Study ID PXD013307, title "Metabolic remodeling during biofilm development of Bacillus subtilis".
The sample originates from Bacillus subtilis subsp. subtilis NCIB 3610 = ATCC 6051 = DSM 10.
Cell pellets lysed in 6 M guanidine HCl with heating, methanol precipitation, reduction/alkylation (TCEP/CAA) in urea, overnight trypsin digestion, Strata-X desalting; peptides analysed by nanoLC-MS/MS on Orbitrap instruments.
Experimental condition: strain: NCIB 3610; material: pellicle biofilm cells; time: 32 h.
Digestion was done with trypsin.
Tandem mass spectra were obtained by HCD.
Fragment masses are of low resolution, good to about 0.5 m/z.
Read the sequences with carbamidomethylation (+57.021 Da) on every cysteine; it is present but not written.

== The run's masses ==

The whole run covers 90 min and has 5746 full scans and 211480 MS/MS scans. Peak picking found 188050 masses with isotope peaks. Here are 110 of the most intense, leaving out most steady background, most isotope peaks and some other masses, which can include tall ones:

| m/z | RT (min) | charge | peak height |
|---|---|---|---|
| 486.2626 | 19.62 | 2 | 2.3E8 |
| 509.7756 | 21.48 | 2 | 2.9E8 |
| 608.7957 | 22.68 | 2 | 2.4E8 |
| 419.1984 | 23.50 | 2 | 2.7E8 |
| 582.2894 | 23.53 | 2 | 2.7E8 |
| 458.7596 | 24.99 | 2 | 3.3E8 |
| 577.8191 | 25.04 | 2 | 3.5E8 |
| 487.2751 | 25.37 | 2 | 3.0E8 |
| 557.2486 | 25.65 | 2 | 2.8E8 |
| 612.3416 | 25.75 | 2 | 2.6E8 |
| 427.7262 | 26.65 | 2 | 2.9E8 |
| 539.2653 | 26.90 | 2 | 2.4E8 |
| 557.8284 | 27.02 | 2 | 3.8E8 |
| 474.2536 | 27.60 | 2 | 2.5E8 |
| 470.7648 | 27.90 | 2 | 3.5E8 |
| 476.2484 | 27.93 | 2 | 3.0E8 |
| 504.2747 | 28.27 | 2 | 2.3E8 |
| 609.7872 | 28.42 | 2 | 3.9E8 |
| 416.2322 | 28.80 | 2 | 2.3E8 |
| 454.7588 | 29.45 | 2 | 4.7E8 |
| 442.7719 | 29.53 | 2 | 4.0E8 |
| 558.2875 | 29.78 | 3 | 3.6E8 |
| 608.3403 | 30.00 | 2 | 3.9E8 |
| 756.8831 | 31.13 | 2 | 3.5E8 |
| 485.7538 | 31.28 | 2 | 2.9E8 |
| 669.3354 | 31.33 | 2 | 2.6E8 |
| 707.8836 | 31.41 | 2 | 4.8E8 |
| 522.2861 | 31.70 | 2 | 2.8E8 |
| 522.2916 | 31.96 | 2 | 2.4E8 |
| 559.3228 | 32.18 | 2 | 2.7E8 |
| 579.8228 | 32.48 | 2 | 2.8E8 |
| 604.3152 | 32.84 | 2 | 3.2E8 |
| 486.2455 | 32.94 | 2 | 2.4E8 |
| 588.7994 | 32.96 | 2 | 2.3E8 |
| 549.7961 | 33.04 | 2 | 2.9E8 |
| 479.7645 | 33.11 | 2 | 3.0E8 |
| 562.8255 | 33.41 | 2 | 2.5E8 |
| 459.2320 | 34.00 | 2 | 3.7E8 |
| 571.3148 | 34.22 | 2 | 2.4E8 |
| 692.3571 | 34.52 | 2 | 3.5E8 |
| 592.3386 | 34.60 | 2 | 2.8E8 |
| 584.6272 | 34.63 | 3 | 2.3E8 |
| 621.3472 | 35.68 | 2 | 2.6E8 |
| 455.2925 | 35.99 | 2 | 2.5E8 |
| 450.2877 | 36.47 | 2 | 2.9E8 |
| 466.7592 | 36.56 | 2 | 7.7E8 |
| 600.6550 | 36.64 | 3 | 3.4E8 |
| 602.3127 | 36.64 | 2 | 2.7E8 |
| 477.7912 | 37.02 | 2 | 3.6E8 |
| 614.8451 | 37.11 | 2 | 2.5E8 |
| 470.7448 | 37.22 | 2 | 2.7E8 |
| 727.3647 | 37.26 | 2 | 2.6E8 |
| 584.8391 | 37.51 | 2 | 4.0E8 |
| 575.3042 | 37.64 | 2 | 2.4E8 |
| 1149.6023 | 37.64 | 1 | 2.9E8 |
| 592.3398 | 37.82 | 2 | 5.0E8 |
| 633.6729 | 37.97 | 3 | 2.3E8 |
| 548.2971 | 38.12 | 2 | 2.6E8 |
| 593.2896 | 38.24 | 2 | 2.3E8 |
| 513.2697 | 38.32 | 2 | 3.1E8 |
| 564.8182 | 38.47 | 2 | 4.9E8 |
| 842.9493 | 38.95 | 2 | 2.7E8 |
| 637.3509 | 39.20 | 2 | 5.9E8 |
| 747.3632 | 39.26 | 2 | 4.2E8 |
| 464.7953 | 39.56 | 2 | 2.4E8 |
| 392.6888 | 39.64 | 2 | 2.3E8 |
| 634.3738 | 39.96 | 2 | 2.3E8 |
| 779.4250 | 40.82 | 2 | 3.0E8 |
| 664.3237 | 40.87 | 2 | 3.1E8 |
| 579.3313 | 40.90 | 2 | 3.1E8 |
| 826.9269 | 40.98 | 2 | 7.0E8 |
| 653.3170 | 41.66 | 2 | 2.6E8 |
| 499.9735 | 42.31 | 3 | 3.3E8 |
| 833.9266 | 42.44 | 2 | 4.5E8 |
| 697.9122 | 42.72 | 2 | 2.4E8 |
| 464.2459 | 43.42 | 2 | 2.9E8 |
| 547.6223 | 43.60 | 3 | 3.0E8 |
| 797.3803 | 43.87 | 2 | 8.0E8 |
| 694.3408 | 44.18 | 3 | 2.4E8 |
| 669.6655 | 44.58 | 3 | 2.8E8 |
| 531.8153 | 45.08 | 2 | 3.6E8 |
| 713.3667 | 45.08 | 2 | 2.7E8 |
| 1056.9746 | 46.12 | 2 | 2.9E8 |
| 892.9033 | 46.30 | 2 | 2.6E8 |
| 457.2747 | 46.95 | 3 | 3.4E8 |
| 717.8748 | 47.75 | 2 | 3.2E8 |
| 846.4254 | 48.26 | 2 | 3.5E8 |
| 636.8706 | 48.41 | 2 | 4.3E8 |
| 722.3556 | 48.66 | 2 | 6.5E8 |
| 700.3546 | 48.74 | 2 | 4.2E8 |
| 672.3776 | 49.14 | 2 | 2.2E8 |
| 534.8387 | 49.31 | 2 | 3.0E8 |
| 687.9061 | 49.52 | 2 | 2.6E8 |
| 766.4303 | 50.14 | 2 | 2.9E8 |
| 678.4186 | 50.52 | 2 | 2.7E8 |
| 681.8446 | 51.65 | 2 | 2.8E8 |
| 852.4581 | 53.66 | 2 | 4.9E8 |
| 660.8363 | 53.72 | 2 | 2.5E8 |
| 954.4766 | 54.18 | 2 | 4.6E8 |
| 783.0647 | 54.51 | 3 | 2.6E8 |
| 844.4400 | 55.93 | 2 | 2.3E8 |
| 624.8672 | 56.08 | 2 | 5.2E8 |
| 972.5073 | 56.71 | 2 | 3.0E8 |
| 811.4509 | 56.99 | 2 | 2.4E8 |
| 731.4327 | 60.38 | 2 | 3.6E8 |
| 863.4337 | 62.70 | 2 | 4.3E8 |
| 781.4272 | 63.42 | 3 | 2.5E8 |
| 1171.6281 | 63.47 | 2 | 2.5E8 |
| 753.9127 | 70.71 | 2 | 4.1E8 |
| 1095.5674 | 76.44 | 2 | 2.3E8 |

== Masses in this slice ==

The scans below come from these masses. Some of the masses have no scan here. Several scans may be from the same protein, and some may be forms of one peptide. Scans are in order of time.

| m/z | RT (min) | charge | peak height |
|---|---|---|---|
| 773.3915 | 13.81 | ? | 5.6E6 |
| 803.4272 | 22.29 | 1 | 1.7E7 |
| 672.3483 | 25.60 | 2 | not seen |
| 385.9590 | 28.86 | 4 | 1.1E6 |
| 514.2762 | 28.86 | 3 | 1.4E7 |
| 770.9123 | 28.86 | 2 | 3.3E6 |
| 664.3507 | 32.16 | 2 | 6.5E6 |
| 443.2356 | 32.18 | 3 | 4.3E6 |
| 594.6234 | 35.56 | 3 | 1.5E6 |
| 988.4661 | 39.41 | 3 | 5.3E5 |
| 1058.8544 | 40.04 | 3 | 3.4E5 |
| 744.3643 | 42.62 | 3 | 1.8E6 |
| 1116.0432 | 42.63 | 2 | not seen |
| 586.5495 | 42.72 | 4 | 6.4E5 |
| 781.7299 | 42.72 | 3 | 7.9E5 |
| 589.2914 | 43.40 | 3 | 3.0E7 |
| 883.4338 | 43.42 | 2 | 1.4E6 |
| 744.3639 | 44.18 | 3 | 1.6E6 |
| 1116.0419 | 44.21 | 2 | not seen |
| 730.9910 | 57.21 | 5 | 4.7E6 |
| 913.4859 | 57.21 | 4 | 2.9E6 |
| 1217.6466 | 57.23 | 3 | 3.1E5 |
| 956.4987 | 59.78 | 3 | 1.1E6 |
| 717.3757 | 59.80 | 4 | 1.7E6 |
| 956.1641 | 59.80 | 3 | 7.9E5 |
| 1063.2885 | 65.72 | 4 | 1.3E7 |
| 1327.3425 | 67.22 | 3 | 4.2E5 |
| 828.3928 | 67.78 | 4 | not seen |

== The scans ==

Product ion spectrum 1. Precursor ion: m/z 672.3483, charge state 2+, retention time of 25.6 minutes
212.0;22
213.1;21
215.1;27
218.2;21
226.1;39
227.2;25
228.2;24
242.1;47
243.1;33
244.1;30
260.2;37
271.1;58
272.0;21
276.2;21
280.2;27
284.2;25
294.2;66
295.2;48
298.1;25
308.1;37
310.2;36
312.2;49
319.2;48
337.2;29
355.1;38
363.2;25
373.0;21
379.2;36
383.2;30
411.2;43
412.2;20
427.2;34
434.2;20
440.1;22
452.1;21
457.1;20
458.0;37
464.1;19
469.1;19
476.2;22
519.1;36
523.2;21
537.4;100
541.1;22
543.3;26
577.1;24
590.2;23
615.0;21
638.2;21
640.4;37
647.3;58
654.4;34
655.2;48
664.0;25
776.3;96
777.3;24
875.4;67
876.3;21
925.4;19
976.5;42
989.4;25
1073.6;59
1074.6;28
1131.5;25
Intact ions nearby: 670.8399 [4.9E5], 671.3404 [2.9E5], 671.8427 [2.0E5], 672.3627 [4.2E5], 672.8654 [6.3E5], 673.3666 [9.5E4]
Ion assignments: 242.1 y2-H2O+; 226.1 b2+; 355.1 b3+; 260.2 y2+; 337.2 b3-H2O+; 989.4 y8+; 452.1 b4+; 434.2 b4-H2O+
Peptide candidates:
1. KPEPEM(ox)LQDLK (prob. 85%)
2. something unlisted (prob. 15%)

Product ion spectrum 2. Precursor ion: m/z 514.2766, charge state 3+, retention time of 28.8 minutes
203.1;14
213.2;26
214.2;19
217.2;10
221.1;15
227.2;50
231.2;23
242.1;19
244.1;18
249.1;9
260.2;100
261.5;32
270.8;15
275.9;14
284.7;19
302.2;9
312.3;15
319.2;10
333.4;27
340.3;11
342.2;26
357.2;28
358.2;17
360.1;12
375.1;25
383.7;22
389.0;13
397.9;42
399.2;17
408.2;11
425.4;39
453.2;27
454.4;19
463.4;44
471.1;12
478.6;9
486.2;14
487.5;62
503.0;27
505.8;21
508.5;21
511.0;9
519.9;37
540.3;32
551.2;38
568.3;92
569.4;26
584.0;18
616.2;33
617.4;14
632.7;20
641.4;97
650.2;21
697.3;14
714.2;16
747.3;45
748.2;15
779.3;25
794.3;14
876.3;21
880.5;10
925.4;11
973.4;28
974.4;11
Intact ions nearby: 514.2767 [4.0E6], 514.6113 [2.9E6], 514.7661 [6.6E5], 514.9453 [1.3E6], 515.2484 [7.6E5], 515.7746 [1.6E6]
Ion assignments: 260.2 y2+; 641.4 b11++; 568.3 b5+; 487.5 y8++; 747.3 y6+; 463.4 b8++; 397.9 b7++; 519.9 b9++; 616.2 y5+; 973.4 y8+; 503.0 y4+; 333.4 b6++; 342.2 b3+; 569.4 b5+ isotope; 375.1 y3+; 508.5 parent-H2O+++; 876.3 y7+; 284.7 b5++; 242.1 y2-H2O+; 584.0 b10++; 748.2 y6+ isotope; 617.4 y5+ isotope; 486.2 y4-NH3+; 794.3 b7+; 925.4 b8+; 974.4 y8+ isotope
Peptide candidates:
1. GRKPEPEMLQDLK (prob. 99%)

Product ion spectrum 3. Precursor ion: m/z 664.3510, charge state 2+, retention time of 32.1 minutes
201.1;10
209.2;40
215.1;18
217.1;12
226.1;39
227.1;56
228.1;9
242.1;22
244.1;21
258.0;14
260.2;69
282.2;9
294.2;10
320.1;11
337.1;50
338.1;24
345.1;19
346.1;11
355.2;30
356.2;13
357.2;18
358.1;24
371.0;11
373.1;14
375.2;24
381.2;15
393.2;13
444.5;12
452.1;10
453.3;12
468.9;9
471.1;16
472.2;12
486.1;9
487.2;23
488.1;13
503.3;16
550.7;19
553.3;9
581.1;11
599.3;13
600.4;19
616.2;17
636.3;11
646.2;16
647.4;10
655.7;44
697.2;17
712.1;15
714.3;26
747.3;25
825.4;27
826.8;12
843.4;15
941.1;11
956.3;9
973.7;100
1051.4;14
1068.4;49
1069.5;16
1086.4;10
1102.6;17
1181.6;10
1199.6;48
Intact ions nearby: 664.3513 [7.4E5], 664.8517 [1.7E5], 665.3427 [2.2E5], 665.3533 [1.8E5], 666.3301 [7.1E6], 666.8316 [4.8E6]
Against scan 1, this peptide measures about 15.99 Da lighter. Recurring here: scan 1's b2+, b3+, b4+ and y2+. Shifted by that mass: scan 1's y8+ to 973.7.
Ion assignments: 973.7 y8+; 260.2 y2+; 337.1 b3-H2O+; 1068.4 b9+; 1199.6 y10+; 655.7 parent-H2O++; 209.2 b2-NH3+; 226.1 b2+; 355.2 b3+; 825.4 b7+; 747.3 y6+; 375.2 y3+; 242.1 y2-H2O+; 600.4 y10++; 357.2 y3-H2O+; 1102.6 y9+; 616.2 y5+; 1069.5 b9+ isotope; 503.3 y4+; 1051.4 b9-NH3+; 599.3 y5-NH3+; 1181.6 b10+; 452.1 b4+; 553.3 a5+
Peptide candidates:
1. KPEPEMLQDLK (prob. 99%)

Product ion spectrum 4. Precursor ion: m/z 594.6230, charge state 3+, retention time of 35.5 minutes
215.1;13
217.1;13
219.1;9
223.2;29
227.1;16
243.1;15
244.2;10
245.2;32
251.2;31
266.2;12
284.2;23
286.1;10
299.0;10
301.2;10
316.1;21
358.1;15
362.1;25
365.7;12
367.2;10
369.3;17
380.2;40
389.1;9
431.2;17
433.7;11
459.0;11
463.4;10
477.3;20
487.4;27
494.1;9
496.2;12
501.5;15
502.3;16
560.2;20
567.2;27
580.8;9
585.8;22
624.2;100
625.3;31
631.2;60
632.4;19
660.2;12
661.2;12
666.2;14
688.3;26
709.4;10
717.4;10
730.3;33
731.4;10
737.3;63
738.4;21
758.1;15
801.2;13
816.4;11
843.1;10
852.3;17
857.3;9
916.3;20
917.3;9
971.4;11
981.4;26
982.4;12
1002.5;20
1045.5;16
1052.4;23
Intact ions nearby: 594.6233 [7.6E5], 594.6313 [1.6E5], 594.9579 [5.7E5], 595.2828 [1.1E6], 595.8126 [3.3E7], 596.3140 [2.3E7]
Ion assignments: 624.2 b5+; 737.3 b6+; 631.2 y5+; 380.2 b3+; 730.3 y6+; 625.3 b5+ isotope; 251.2 b2+; 981.4 b8+; 362.1 b3-H2O+; 284.2 y2+; 1052.4 b9+; 316.1 y5++; 738.4 b6+ isotope; 916.3 y8+; 560.2 y4+; 632.4 y5+ isotope; 431.2 y3+; 369.3 b6++; 1045.5 y9+; 801.2 y7+; 982.4 b8+ isotope; 365.7 y6++; 433.7 b7++; 731.4 y6+ isotope; 917.3 y8+ isotope
Peptide candidates:
1. HIEPFIEDAVAEM(ox)HK (prob. 99%)

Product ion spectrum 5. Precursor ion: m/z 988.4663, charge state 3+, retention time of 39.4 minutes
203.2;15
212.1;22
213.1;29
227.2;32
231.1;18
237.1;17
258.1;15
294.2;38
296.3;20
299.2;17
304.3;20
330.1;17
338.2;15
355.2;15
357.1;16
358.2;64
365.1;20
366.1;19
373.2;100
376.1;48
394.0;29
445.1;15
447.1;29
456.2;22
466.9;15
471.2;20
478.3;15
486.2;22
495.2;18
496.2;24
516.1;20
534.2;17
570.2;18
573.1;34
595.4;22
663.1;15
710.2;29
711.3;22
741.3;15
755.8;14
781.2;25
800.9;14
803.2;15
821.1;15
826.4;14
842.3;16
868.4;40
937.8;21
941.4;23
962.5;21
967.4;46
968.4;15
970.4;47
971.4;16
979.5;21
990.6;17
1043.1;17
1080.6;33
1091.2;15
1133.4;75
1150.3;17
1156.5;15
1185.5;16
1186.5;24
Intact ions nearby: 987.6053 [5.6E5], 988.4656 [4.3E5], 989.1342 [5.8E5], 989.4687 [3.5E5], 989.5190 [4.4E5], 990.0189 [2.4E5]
Ion assignments: 373.2 y3+; 1133.4 y20++; 376.1 b3-H2O+; 967.4 y9+; 868.4 y8+; 573.1 y5+; 1080.6 y10+; 394.0 b3+; 710.2 y6+; 447.1 b4-H2O+; 781.2 y7+; 486.2 y4+; 962.5 y17++; 231.1 b2+; 534.2 b5-H2O+; 663.1 b11++ or y12++; 258.1 y2-H2O+; 968.4 y9+ isotope; 755.8 y20+++ or y14++
Peptide candidates:
1. ETYASM(ox)PEDERENAMLIVSAHSLPEK (prob. 80%)
2. ETYASMPEDERENAM(ox)LIVSAHSLPEK (prob. 20%)

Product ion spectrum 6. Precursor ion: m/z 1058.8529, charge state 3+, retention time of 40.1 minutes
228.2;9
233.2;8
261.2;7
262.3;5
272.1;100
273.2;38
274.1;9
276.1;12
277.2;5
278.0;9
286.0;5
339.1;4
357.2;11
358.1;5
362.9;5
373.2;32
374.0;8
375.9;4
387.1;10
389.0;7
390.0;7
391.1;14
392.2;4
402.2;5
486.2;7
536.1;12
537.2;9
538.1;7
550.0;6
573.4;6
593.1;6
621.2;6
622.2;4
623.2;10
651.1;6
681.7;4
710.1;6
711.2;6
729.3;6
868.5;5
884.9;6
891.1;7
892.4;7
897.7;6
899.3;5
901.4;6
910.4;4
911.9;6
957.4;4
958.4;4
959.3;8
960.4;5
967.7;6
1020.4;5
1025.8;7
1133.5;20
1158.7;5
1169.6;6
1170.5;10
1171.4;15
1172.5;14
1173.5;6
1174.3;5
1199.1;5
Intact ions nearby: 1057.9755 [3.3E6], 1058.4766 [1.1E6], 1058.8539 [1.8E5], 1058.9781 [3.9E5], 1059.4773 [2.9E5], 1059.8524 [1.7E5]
Ion assignments: 373.2 y3+; 1133.5 y20++; 391.1 y7++; 276.1 y2+; 357.2 b3+; 228.2 b2+; 374.0 y3+ isotope; 892.4 b8-H2O+; 486.2 y4+; 621.2 b5+; 573.4 y5+; 868.5 y8+; 910.4 b8+; 339.1 b3-H2O+
Peptide candidates:
1. VKETYASMPEDERENAMLIVSAHSLPEK (prob. 99%)

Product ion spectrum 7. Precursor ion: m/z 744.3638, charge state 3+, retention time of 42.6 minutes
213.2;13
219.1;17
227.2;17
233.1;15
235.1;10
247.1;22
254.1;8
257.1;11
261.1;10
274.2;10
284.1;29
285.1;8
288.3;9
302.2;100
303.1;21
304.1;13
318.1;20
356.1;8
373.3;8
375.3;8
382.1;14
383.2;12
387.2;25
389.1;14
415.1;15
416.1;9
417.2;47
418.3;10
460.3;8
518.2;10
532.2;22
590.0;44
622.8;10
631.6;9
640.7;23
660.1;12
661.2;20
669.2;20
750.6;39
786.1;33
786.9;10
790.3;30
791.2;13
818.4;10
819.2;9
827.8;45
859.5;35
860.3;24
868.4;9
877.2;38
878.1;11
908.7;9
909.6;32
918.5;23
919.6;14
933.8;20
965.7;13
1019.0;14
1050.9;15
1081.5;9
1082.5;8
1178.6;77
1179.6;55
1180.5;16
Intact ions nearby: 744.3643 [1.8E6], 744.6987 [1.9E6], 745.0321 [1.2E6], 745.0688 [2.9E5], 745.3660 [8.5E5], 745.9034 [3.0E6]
Ion assignments: 302.2 b3+; 1178.6 y9+; 1179.6 y9+ isotope; 417.2 y3+; 590.0 y9++; 750.6 y12++; 859.5 y14++; 786.1 y13++ or b14++; 790.3 y6+; 284.1 b3-H2O+; 918.5 y7+; 640.7 y10++; 532.2 y4+; 669.2 y11++; 661.2 y5+ or b6+; 1050.9 y18++; 415.1 b4+; 919.6 y7+ isotope; 965.7 y16++; 791.2 y6+ isotope; 274.2 a3+; 418.3 y3+ isotope; 1081.5 y8+
Peptide candidates:
1. MGLLVM(ox)AYGTPYKEEDIER (prob. 99%)

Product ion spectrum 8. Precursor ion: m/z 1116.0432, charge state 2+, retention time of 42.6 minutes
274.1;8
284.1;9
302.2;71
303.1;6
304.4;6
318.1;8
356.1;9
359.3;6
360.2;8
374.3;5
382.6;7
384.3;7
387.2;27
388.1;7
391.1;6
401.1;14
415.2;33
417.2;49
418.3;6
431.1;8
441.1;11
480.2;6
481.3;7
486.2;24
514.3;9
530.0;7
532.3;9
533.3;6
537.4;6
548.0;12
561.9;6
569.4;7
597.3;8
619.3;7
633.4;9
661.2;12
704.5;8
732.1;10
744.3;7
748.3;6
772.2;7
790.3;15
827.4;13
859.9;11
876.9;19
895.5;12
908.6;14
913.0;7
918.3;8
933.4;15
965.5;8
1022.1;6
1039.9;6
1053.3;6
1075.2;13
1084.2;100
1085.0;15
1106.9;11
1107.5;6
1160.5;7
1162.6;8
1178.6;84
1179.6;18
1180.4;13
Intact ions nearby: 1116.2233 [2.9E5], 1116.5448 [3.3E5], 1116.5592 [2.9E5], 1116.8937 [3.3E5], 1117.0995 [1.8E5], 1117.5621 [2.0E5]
The same neutral mass as scan 7, at another charge and at about the same time. Shared peaks include scan 7's b3+, b4+, y3+, y4+, y6+, y7+, y9+ and y16++.
Ion assignments: 1178.6 y9+; 302.2 b3+; 417.2 y3+; 415.2 b4+; 387.2 a4+; 486.2 a5+; 1179.6 y9+ isotope; 790.3 y6+; 895.5 b8+; 661.2 y5+ or b6+; 1106.9 parent-H2O++; 732.1 b7+; 284.1 b3-H2O+; 532.3 y4+; 514.3 b5+; 633.4 a6+; 274.1 a3+; 965.5 y16++; 704.5 a7+; 918.3 y7+; 1160.5 y9-H2O+; 418.3 y3+ isotope; 1022.1 y17++; 1053.3 b10+
Peptide candidates:
1. MGLLVM(ox)AYGTPYKEEDIER (prob. 99%)

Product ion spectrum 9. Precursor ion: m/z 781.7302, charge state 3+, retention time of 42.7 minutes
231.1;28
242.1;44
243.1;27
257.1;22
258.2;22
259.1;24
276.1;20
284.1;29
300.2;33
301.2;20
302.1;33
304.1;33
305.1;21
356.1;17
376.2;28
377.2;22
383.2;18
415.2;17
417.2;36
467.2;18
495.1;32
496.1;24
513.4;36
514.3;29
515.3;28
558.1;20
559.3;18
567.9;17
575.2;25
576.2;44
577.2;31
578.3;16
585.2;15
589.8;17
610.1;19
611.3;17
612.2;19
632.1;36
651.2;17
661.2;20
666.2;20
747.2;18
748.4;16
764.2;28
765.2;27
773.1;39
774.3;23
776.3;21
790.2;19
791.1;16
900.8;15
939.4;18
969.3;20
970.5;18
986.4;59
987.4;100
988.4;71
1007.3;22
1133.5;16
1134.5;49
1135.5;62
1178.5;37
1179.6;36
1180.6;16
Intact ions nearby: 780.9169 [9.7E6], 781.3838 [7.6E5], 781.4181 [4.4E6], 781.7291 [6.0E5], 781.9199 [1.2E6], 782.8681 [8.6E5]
Relative to scan 8, this peptide measures about 112.10 Da heavier. The peaks in common include scan 8's y3+, y6+ and y9+.
Ion assignments: 242.1 b2-H2O+; 1178.5 y9+; 417.2 y3+; 632.1 b12++; 304.1 y2+; 661.2 y5+; 790.2 y6+; 589.8 y9++; 900.8 y15++
Peptide candidates:
1. KMGLLVMAYGTPYKEEDIER (prob. 90%)

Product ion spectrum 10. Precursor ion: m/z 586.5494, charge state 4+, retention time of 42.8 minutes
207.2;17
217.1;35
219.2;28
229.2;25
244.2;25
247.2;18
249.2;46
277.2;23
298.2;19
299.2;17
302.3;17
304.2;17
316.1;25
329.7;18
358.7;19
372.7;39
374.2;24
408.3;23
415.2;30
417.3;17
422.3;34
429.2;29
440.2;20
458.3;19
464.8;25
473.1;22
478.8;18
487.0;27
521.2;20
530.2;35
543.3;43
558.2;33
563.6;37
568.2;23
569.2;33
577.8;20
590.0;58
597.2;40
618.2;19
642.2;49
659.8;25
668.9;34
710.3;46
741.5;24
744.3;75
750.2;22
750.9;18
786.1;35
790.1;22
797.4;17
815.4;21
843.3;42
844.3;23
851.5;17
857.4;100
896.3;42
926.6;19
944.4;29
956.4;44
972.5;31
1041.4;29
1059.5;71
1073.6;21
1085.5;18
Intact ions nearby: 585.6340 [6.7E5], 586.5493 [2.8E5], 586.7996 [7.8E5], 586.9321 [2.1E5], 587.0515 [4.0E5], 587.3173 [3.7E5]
Same neutral mass as scan 9, in a different charge state and at about the same time. The peaks in common include that scan's y2+, y3+ and y9++.
Ion assignments: 590.0 y9++; 642.2 b6+; 543.3 b5+; 786.1 y13++; 668.9 y11++; 568.2 y14+++; 750.2 y12++; 1085.5 b19++; 417.3 y3+; 304.2 y2+; 851.5 y14++
Peptide candidates:
1. KMGLLVMAYGTPYKEEDIER (prob. 99%)

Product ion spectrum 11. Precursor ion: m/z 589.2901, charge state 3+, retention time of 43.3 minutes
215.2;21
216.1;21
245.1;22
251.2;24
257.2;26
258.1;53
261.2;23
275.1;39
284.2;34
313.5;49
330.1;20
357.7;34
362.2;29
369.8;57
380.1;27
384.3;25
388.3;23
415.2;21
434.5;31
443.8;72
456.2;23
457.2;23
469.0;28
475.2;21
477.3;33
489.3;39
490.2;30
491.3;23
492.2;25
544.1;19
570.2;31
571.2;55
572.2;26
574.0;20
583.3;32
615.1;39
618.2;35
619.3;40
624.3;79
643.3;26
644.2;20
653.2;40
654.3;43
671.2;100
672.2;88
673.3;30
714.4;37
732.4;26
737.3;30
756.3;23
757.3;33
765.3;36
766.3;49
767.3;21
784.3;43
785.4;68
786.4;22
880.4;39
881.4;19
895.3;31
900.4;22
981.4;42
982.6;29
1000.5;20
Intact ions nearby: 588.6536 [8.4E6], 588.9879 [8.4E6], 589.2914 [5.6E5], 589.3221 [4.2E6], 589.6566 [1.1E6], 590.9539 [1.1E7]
Against scan 4, the neutral mass is about 16.00 Da lighter. Shared peaks include that scan's b2+, b3+, b5+, b6+, b8+ and y2+. Moved by the same mass: scan 4's y3+ to 415.2, y4+ to 544.1, y6+ to 714.4, y7+ to 785.4, y8+ to 900.4.
Ion assignments: 624.3 b5+; 785.4 y7+; 981.4 b8+; 714.4 y6+; 284.2 y2+; 477.3 b4+; 583.3 parent-H2O+++; 737.3 b6+; 982.6 b8+ isotope; 362.2 b3-H2O+; 380.1 b3+; 384.3 y7-H2O++; 251.2 b2+; 900.4 y8+; 786.4 y7+ isotope; 415.2 y3+; 544.1 y4+
Peptide candidates:
1. HIEPFIEDAVAEMHK (prob. 99%)

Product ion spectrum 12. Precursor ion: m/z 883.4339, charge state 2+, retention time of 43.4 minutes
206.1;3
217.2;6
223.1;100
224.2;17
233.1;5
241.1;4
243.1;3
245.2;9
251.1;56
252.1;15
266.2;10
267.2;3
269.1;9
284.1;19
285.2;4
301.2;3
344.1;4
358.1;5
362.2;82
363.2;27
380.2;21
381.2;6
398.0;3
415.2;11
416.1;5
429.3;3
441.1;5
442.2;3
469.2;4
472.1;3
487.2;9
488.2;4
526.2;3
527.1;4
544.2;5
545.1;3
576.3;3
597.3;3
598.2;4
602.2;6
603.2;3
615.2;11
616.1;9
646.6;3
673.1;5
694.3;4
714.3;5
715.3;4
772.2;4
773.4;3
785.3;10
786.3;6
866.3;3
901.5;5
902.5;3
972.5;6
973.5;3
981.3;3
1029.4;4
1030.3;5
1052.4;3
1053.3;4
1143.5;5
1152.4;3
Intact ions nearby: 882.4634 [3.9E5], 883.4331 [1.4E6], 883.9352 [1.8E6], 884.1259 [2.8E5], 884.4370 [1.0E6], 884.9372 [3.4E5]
Same neutral mass as scan 11, at another charge and at about the same time. Recurring here: that scan's b2+, b3+, b8+, y2+, y3+, y4+, y6+ and y7+.
Ion assignments: 223.1 a2+; 362.2 b3-H2O+; 251.1 b2+; 363.2 b3-H2O+ isotope; 380.2 b3+; 284.1 y2+; 615.2 y5+; 415.2 y3+; 266.2 y2-H2O+; 785.3 y7+; 381.2 b3+ isotope; 786.3 y7+ isotope; 714.3 y6+; 233.1 b2-H2O+; 544.2 y4+; 1029.4 y9+; 598.2 y5-NH3+; 866.3 b7+; 1052.4 b9+; 597.3 y5-H2O+; 981.3 b8+; 526.2 y4-H2O+
Peptide candidates:
1. HIEPFIEDAVAEMHK (prob. 99%)

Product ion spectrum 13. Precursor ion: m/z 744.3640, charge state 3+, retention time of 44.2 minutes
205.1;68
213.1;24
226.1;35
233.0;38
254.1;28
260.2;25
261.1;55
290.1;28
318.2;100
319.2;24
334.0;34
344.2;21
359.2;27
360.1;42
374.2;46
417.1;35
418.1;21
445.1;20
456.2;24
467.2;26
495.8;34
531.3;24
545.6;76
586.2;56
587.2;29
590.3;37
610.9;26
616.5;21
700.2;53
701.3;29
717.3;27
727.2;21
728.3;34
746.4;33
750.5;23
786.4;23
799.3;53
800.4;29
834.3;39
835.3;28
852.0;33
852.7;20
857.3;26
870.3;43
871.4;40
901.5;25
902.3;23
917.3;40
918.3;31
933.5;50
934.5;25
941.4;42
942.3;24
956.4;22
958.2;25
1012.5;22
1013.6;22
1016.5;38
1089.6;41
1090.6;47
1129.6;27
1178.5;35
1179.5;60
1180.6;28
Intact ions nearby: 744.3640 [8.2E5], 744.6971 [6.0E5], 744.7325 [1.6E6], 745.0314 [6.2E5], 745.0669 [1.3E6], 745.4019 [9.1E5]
Same precursor as scan 7, but 2 min later. A modification may sit on another residue here, which would move the fragments between the two sites. Shared peaks include scan 7's y3+, y9+, y9++ and y12++.
Ion assignments: 318.2 b3+; 205.1 b2+; 590.3 y9++; 417.1 y3+; 1178.5 y9+; 290.1 a3+; 750.5 y12++
Peptide candidates:
1. M(ox)GLLVMAYGTPYKEEDIER (prob. 70%)
2. MGLLVM(ox)AYGTPYKEEDIER (prob. 20%)

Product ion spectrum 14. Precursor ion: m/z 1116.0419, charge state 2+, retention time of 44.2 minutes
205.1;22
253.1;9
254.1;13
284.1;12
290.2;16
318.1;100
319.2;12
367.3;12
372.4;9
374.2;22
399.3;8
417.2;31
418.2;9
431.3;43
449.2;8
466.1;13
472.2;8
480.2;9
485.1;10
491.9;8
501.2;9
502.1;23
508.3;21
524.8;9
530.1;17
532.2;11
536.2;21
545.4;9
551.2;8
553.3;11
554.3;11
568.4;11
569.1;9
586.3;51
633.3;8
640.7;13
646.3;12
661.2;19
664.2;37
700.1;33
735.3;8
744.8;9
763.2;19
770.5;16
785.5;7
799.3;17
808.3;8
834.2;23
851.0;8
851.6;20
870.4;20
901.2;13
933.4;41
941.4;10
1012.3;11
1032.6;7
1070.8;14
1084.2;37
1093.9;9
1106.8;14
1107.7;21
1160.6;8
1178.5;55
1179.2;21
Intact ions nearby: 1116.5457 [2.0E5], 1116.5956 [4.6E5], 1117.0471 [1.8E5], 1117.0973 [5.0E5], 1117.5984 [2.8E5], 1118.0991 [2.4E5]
Same neutral mass as scan 7, at another charge, but 2 min later. A modification may sit on another residue here, which would move the fragments between the two sites. Shared peaks include that scan's y3+, y4+ and y9+.
Ion assignments: 318.1 b3+; 1178.5 y9+; 431.3 b4+; 417.2 y3+; 205.1 b2+; 851.6 y14++; 661.2 y5+ or b6+; 530.1 b5+; 290.2 a3+; 532.2 y4+; 418.2 y3+ isotope; 1160.6 y9-H2O+; 633.3 a6+
Peptide candidates:
1. M(ox)GLLVMAYGTPYKEEDIER (prob. 99%)

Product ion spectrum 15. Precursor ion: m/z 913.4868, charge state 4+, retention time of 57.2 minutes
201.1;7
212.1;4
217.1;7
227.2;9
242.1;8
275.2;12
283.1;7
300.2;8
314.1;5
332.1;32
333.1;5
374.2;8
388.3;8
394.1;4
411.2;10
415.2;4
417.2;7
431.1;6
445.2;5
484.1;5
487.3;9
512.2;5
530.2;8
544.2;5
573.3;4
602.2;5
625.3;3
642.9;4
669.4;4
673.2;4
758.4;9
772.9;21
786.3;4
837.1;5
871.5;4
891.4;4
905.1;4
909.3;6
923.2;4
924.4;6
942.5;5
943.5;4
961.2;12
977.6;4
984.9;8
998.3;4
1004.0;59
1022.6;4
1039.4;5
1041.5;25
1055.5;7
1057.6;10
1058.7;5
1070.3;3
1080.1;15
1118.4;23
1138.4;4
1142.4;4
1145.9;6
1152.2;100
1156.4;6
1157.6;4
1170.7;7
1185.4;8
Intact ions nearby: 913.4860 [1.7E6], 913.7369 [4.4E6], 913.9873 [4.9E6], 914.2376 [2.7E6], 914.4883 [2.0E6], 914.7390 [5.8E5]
Ion assignments: 1004.0 y27+++; 1041.5 y28+++; 772.9 y14++ or b21-H2O+++; 961.2 y25+++; 275.2 y2+; 1057.6 y10+; 487.3 y4+; 758.4 y7+; 300.2 b3+; 388.3 y3+; 530.2 b5+; 1170.7 y11+; 942.5 y9+; 1058.7 y10+ isotope; 512.2 b5-H2O+; 871.5 y8+; 415.2 b4+; 943.5 y9+ isotope; 977.6 y18++; 625.3 b6-H2O+
Peptide candidates:
1. VVTDDIGASYYRPEMPNAKPEFIDALATVVLKK (prob. 98%)

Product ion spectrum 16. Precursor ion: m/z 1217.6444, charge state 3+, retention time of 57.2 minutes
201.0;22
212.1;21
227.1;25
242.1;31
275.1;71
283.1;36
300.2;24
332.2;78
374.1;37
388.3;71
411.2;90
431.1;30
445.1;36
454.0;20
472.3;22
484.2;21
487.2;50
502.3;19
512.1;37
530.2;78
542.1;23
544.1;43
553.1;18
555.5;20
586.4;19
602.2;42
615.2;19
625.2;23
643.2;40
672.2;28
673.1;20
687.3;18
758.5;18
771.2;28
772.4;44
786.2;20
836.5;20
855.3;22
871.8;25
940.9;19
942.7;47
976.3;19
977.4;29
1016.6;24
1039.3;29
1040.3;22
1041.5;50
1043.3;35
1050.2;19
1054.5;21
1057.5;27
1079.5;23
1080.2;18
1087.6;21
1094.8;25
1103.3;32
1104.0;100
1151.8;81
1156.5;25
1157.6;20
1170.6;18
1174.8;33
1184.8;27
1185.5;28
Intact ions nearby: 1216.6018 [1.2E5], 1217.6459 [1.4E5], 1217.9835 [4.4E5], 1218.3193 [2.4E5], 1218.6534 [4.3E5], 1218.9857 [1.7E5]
The same neutral mass as scan 15, in a different charge state and at about the same time. Recurring here: scan 15's y3+, y4+, y7+, y9+, y10+, y11+, y18++ and y28+++.
Ion assignments: 1151.8 y31+++; 530.2 b5+; 388.3 y3+; 275.1 y2+; 1041.5 y28+++; 487.2 y4+; 942.7 y9+; 772.4 y14++; 643.2 b6+; 512.1 b5-H2O+; 1043.3 y19++; 1103.3 b20++; 977.4 y18++; 672.2 a7+; 771.2 b8+ or y21+++; 1057.5 y10+; 1184.8 y32+++; 1156.5 a11+ or y21++; 300.2 b3+; 1079.5 y29+++; 625.2 b6-H2O+; 1054.5 b19++; 836.5 y15++; 615.2 a6+; 586.4 y5+; 1170.6 y11+; 687.3 y6+; 758.5 y7+
Peptide candidates:
1. VVTDDIGASYYRPEMPNAKPEFIDALATVVLKK (prob. 99%)

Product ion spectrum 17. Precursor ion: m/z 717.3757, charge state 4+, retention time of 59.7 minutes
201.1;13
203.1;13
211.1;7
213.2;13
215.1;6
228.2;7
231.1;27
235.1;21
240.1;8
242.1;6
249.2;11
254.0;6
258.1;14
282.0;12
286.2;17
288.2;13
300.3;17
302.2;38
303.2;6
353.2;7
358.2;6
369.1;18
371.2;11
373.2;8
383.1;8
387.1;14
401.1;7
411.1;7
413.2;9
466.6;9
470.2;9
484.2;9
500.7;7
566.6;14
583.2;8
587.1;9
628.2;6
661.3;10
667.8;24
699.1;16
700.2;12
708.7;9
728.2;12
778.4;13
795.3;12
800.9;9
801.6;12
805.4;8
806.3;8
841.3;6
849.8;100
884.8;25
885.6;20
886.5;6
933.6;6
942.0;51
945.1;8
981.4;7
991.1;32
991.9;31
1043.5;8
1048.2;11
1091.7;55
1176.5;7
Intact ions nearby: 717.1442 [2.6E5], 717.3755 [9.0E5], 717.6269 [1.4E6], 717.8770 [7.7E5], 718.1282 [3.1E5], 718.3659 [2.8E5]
Ion assignments: 849.8 y14++; 942.0 y16++; 991.1 y17++; 884.8 y15++; 369.1 b4-H2O+; 286.2 b3+; 699.1 y18+++; 258.1 a3+; 387.1 b4+; 778.4 y6-NH3+; 795.3 y6+; 661.3 y17+++; 800.9 y13++; 587.1 b6+; 1176.5 y21++; 981.4 y8+; 628.2 y16+++
Peptide candidates:
1. DGITEAVSIVLAPHFSTFSVQSYNKR (prob. 99%)

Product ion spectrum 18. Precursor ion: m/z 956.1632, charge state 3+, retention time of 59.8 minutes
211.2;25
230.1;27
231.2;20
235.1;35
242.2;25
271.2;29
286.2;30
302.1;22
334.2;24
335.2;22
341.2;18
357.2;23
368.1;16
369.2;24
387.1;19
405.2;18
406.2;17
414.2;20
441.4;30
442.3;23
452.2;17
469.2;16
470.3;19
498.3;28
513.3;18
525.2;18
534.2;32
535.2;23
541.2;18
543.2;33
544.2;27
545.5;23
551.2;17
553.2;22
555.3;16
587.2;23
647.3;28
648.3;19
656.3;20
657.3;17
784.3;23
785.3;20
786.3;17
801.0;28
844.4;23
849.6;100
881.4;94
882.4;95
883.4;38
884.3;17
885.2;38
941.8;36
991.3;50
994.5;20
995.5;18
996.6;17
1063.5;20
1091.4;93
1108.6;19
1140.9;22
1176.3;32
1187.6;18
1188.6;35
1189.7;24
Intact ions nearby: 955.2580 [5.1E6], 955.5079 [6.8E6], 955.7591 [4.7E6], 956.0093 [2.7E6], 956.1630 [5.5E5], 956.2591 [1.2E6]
Same neutral mass as scan 17, in a different charge state and at about the same time. Shared peaks include that scan's b4+, b6+, y13++, y14++, y15++, y16++, y17++ and y21++.
Ion assignments: 849.6 y14++; 1091.4 y19++; 991.3 y17++; 885.2 y15++; 941.8 y16++; 1176.3 y21++; 286.2 b3+; 498.3 b5-H2O+; 801.0 y13++; 334.2 y5++; 369.2 b4-H2O+; 587.2 b6+; 1140.9 y20++; 387.1 b4+
Peptide candidates:
1. DGITEAVSIVLAPHFSTFSVQSYNKR (prob. 90%)

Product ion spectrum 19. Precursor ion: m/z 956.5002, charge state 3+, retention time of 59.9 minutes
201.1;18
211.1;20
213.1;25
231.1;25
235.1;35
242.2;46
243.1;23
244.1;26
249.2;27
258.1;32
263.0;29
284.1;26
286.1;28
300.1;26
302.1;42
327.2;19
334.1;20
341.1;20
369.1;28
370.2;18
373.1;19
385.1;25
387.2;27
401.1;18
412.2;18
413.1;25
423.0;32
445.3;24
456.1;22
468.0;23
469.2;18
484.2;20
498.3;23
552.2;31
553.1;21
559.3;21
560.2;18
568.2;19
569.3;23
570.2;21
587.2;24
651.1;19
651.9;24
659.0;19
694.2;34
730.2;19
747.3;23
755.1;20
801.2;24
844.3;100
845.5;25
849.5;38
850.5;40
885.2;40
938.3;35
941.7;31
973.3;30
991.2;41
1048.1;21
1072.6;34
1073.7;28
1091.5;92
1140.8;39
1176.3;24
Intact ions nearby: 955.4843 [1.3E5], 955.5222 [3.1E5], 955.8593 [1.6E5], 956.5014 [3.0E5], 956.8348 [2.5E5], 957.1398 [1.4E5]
Ion assignments: 1091.5 y19++ or b21-H2O++; 991.2 y17++; 885.2 y15++; 1140.8 y20++; 849.5 y14++; 258.1 a3+; 941.7 y16++; 286.1 b3+; 369.1 b4-H2O+; 387.2 b4+; 587.2 b6+; 801.2 y13++; 1176.3 y21++; 498.3 b5-H2O+; 569.3 b6-H2O+; 559.3 a6+; 659.0 y11++
Peptide candidates:
1. DGITEAVSIVLAPHFSTFSVQSYNKR picked at isotope +1 (prob. 90%)

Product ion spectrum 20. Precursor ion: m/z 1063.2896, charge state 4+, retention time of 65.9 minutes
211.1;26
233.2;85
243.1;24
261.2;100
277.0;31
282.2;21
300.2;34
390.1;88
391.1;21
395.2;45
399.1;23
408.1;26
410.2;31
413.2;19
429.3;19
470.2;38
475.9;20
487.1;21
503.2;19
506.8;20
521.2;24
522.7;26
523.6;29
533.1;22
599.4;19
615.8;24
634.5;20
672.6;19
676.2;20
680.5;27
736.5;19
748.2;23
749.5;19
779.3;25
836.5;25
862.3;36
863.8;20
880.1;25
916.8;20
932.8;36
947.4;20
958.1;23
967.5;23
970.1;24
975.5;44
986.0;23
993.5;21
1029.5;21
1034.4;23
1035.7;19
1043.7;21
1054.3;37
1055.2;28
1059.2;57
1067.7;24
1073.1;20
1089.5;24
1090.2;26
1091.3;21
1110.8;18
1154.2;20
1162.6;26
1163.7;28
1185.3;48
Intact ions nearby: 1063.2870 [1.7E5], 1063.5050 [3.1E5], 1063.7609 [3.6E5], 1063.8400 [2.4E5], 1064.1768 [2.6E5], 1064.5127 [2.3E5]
Ion assignments: 395.2 y3+; 975.5 b9+; 862.3 b8+; 1090.2 y18++; 748.2 b6+; 986.0 y16++; 993.5 y8+; 1043.7 b28+++; 1154.2 y19++; 736.5 b14++; 672.6 b13++
Peptide candidates:
1. DRYEAIGGISPLAKITEEQAHNLEQHLNEIQDEITFK (prob. 85%)
2. DRYEAIGGISPLAQITEQQAHNLEQHLNEIQDEITFK picked at isotope +1 (prob. 5%)

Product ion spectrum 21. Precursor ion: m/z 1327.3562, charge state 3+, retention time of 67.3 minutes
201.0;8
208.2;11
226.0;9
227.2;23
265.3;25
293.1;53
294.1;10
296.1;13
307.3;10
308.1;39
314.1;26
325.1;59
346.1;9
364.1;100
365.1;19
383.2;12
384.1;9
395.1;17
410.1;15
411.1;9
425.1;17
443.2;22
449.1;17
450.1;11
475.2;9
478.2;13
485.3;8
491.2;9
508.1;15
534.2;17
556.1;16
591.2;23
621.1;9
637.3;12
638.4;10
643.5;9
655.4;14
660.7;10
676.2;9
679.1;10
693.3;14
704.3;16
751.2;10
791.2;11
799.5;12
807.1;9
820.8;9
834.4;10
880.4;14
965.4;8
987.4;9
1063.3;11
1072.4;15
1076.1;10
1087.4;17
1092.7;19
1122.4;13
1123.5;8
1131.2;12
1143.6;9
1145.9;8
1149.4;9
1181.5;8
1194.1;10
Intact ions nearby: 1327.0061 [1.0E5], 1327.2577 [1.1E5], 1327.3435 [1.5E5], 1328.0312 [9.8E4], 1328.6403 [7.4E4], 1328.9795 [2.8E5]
Ion assignments: 364.1 b3+; 293.1 b2+; 591.2 b6+; 365.1 b3+ isotope; 1092.7 y28+++; 534.2 b5+; 395.1 y3+; 704.3 b7+; 1072.4 b11+; 508.1 y4+; 880.4 y7+; 1122.4 y9+; 637.3 y5+; 791.2 b8+; 491.2 y4-NH3+; 1149.4 y30+++; 346.1 b3-H2O+; 1123.5 y9+ isotope
Peptide candidates:
1. YEAIGGISPLAKITEEQAHNLEQHLNEIQDEITFK picked at isotope +1 (prob. 70%)
2. YEAIGGISPLAKITEEQAHNLEQHLN(deam)EIQDEITFK (prob. 10%)
3. YEAIGGISPLAKITEEQAHN(deam)LEQHLNEIQDEITFK (prob. 5%)
4. something unlisted (prob. 15%)

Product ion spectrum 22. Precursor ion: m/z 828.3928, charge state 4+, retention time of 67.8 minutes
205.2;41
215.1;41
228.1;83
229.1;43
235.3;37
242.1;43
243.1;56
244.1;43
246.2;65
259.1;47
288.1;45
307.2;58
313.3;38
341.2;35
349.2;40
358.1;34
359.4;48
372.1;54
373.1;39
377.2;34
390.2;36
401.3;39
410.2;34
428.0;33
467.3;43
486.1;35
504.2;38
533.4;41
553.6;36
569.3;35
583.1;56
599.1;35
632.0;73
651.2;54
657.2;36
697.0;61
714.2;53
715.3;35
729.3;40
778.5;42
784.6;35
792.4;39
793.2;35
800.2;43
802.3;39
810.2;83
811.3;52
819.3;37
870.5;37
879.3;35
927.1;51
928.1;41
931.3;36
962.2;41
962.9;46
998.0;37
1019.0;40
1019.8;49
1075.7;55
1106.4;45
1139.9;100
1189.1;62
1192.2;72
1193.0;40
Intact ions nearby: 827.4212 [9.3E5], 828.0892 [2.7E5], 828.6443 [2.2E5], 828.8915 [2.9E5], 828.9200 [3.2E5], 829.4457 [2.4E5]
Ion assignments: 1192.2 y20++; 307.2 y2+; 714.2 y5+; 1106.4 y8+; 349.2 b3+; 599.1 y4+
Peptide candidates:
1. GYQAFVYVPVGFVADHLEVLYDNDYECK (prob. 90%)

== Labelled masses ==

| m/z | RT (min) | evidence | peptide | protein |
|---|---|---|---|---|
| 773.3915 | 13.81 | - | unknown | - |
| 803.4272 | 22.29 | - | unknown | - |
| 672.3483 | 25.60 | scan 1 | KPEPEM(ox)LQDLK | cpfC |
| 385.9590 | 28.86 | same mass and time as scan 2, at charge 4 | GRKPEPEMLQDLK | cpfC |
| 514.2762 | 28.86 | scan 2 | GRKPEPEMLQDLK | cpfC |
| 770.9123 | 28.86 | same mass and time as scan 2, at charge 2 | GRKPEPEMLQDLK | cpfC |
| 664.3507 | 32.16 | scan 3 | KPEPEMLQDLK | cpfC |
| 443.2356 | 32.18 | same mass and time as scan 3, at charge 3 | KPEPEMLQDLK | cpfC |
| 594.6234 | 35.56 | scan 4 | HIEPFIEDAVAEM(ox)HK | cpfC |
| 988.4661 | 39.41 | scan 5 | ETYASM(ox)PEDERENAMLIVSAHSLPEK (site uncertain) | cpfC |
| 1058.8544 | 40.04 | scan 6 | VKETYASMPEDERENAMLIVSAHSLPEK | cpfC |
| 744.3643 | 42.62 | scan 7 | MGLLVM(ox)AYGTPYKEEDIER | cpfC |
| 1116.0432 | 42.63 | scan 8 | MGLLVM(ox)AYGTPYKEEDIER | cpfC |
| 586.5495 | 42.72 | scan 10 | KMGLLVMAYGTPYKEEDIER | cpfC |
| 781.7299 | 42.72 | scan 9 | KMGLLVMAYGTPYKEEDIER | cpfC |
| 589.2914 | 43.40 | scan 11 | HIEPFIEDAVAEMHK | cpfC |
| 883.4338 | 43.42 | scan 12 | HIEPFIEDAVAEMHK | cpfC |
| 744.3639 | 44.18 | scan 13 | M(ox)GLLVMAYGTPYKEEDIER (site uncertain) | cpfC |
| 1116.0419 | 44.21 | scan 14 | M(ox)GLLVMAYGTPYKEEDIER | cpfC |
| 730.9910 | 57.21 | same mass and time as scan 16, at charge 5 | VVTDDIGASYYRPEMPNAKPEFIDALATVVLKK | cpfC |
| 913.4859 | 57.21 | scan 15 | VVTDDIGASYYRPEMPNAKPEFIDALATVVLKK | cpfC |
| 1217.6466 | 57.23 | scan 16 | VVTDDIGASYYRPEMPNAKPEFIDALATVVLKK | cpfC |
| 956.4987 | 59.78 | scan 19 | DGITEAVSIVLAPHFSTFSVQSYNKR picked at isotope +1 | cpfC |
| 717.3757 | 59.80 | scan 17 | DGITEAVSIVLAPHFSTFSVQSYNKR | cpfC |
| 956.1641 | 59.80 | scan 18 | DGITEAVSIVLAPHFSTFSVQSYNKR | cpfC |
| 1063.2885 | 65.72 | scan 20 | DRYEAIGGISPLAKITEEQAHNLEQHLNEIQDEITFK | a variant or close relative of cpfC |
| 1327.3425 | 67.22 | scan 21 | YEAIGGISPLAKITEEQAHNLEQHLNEIQDEITFK picked at isotope +1 (uncertain) | a variant or close relative of cpfC |
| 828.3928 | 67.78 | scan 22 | GYQAFVYVPVGFVADHLEVLYDNDYECK | cpfC |

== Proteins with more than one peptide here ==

- Scans 1, 2, 3, 4, 5, 6, 7, 8, 9, 10, 11, 12, 13, 14, 15, 16, 17, 18, 19, 20, 21 and 22: 12 peptides of Coproporphyrin III ferrochelatase (cpfC, P32396) or of its close relatives.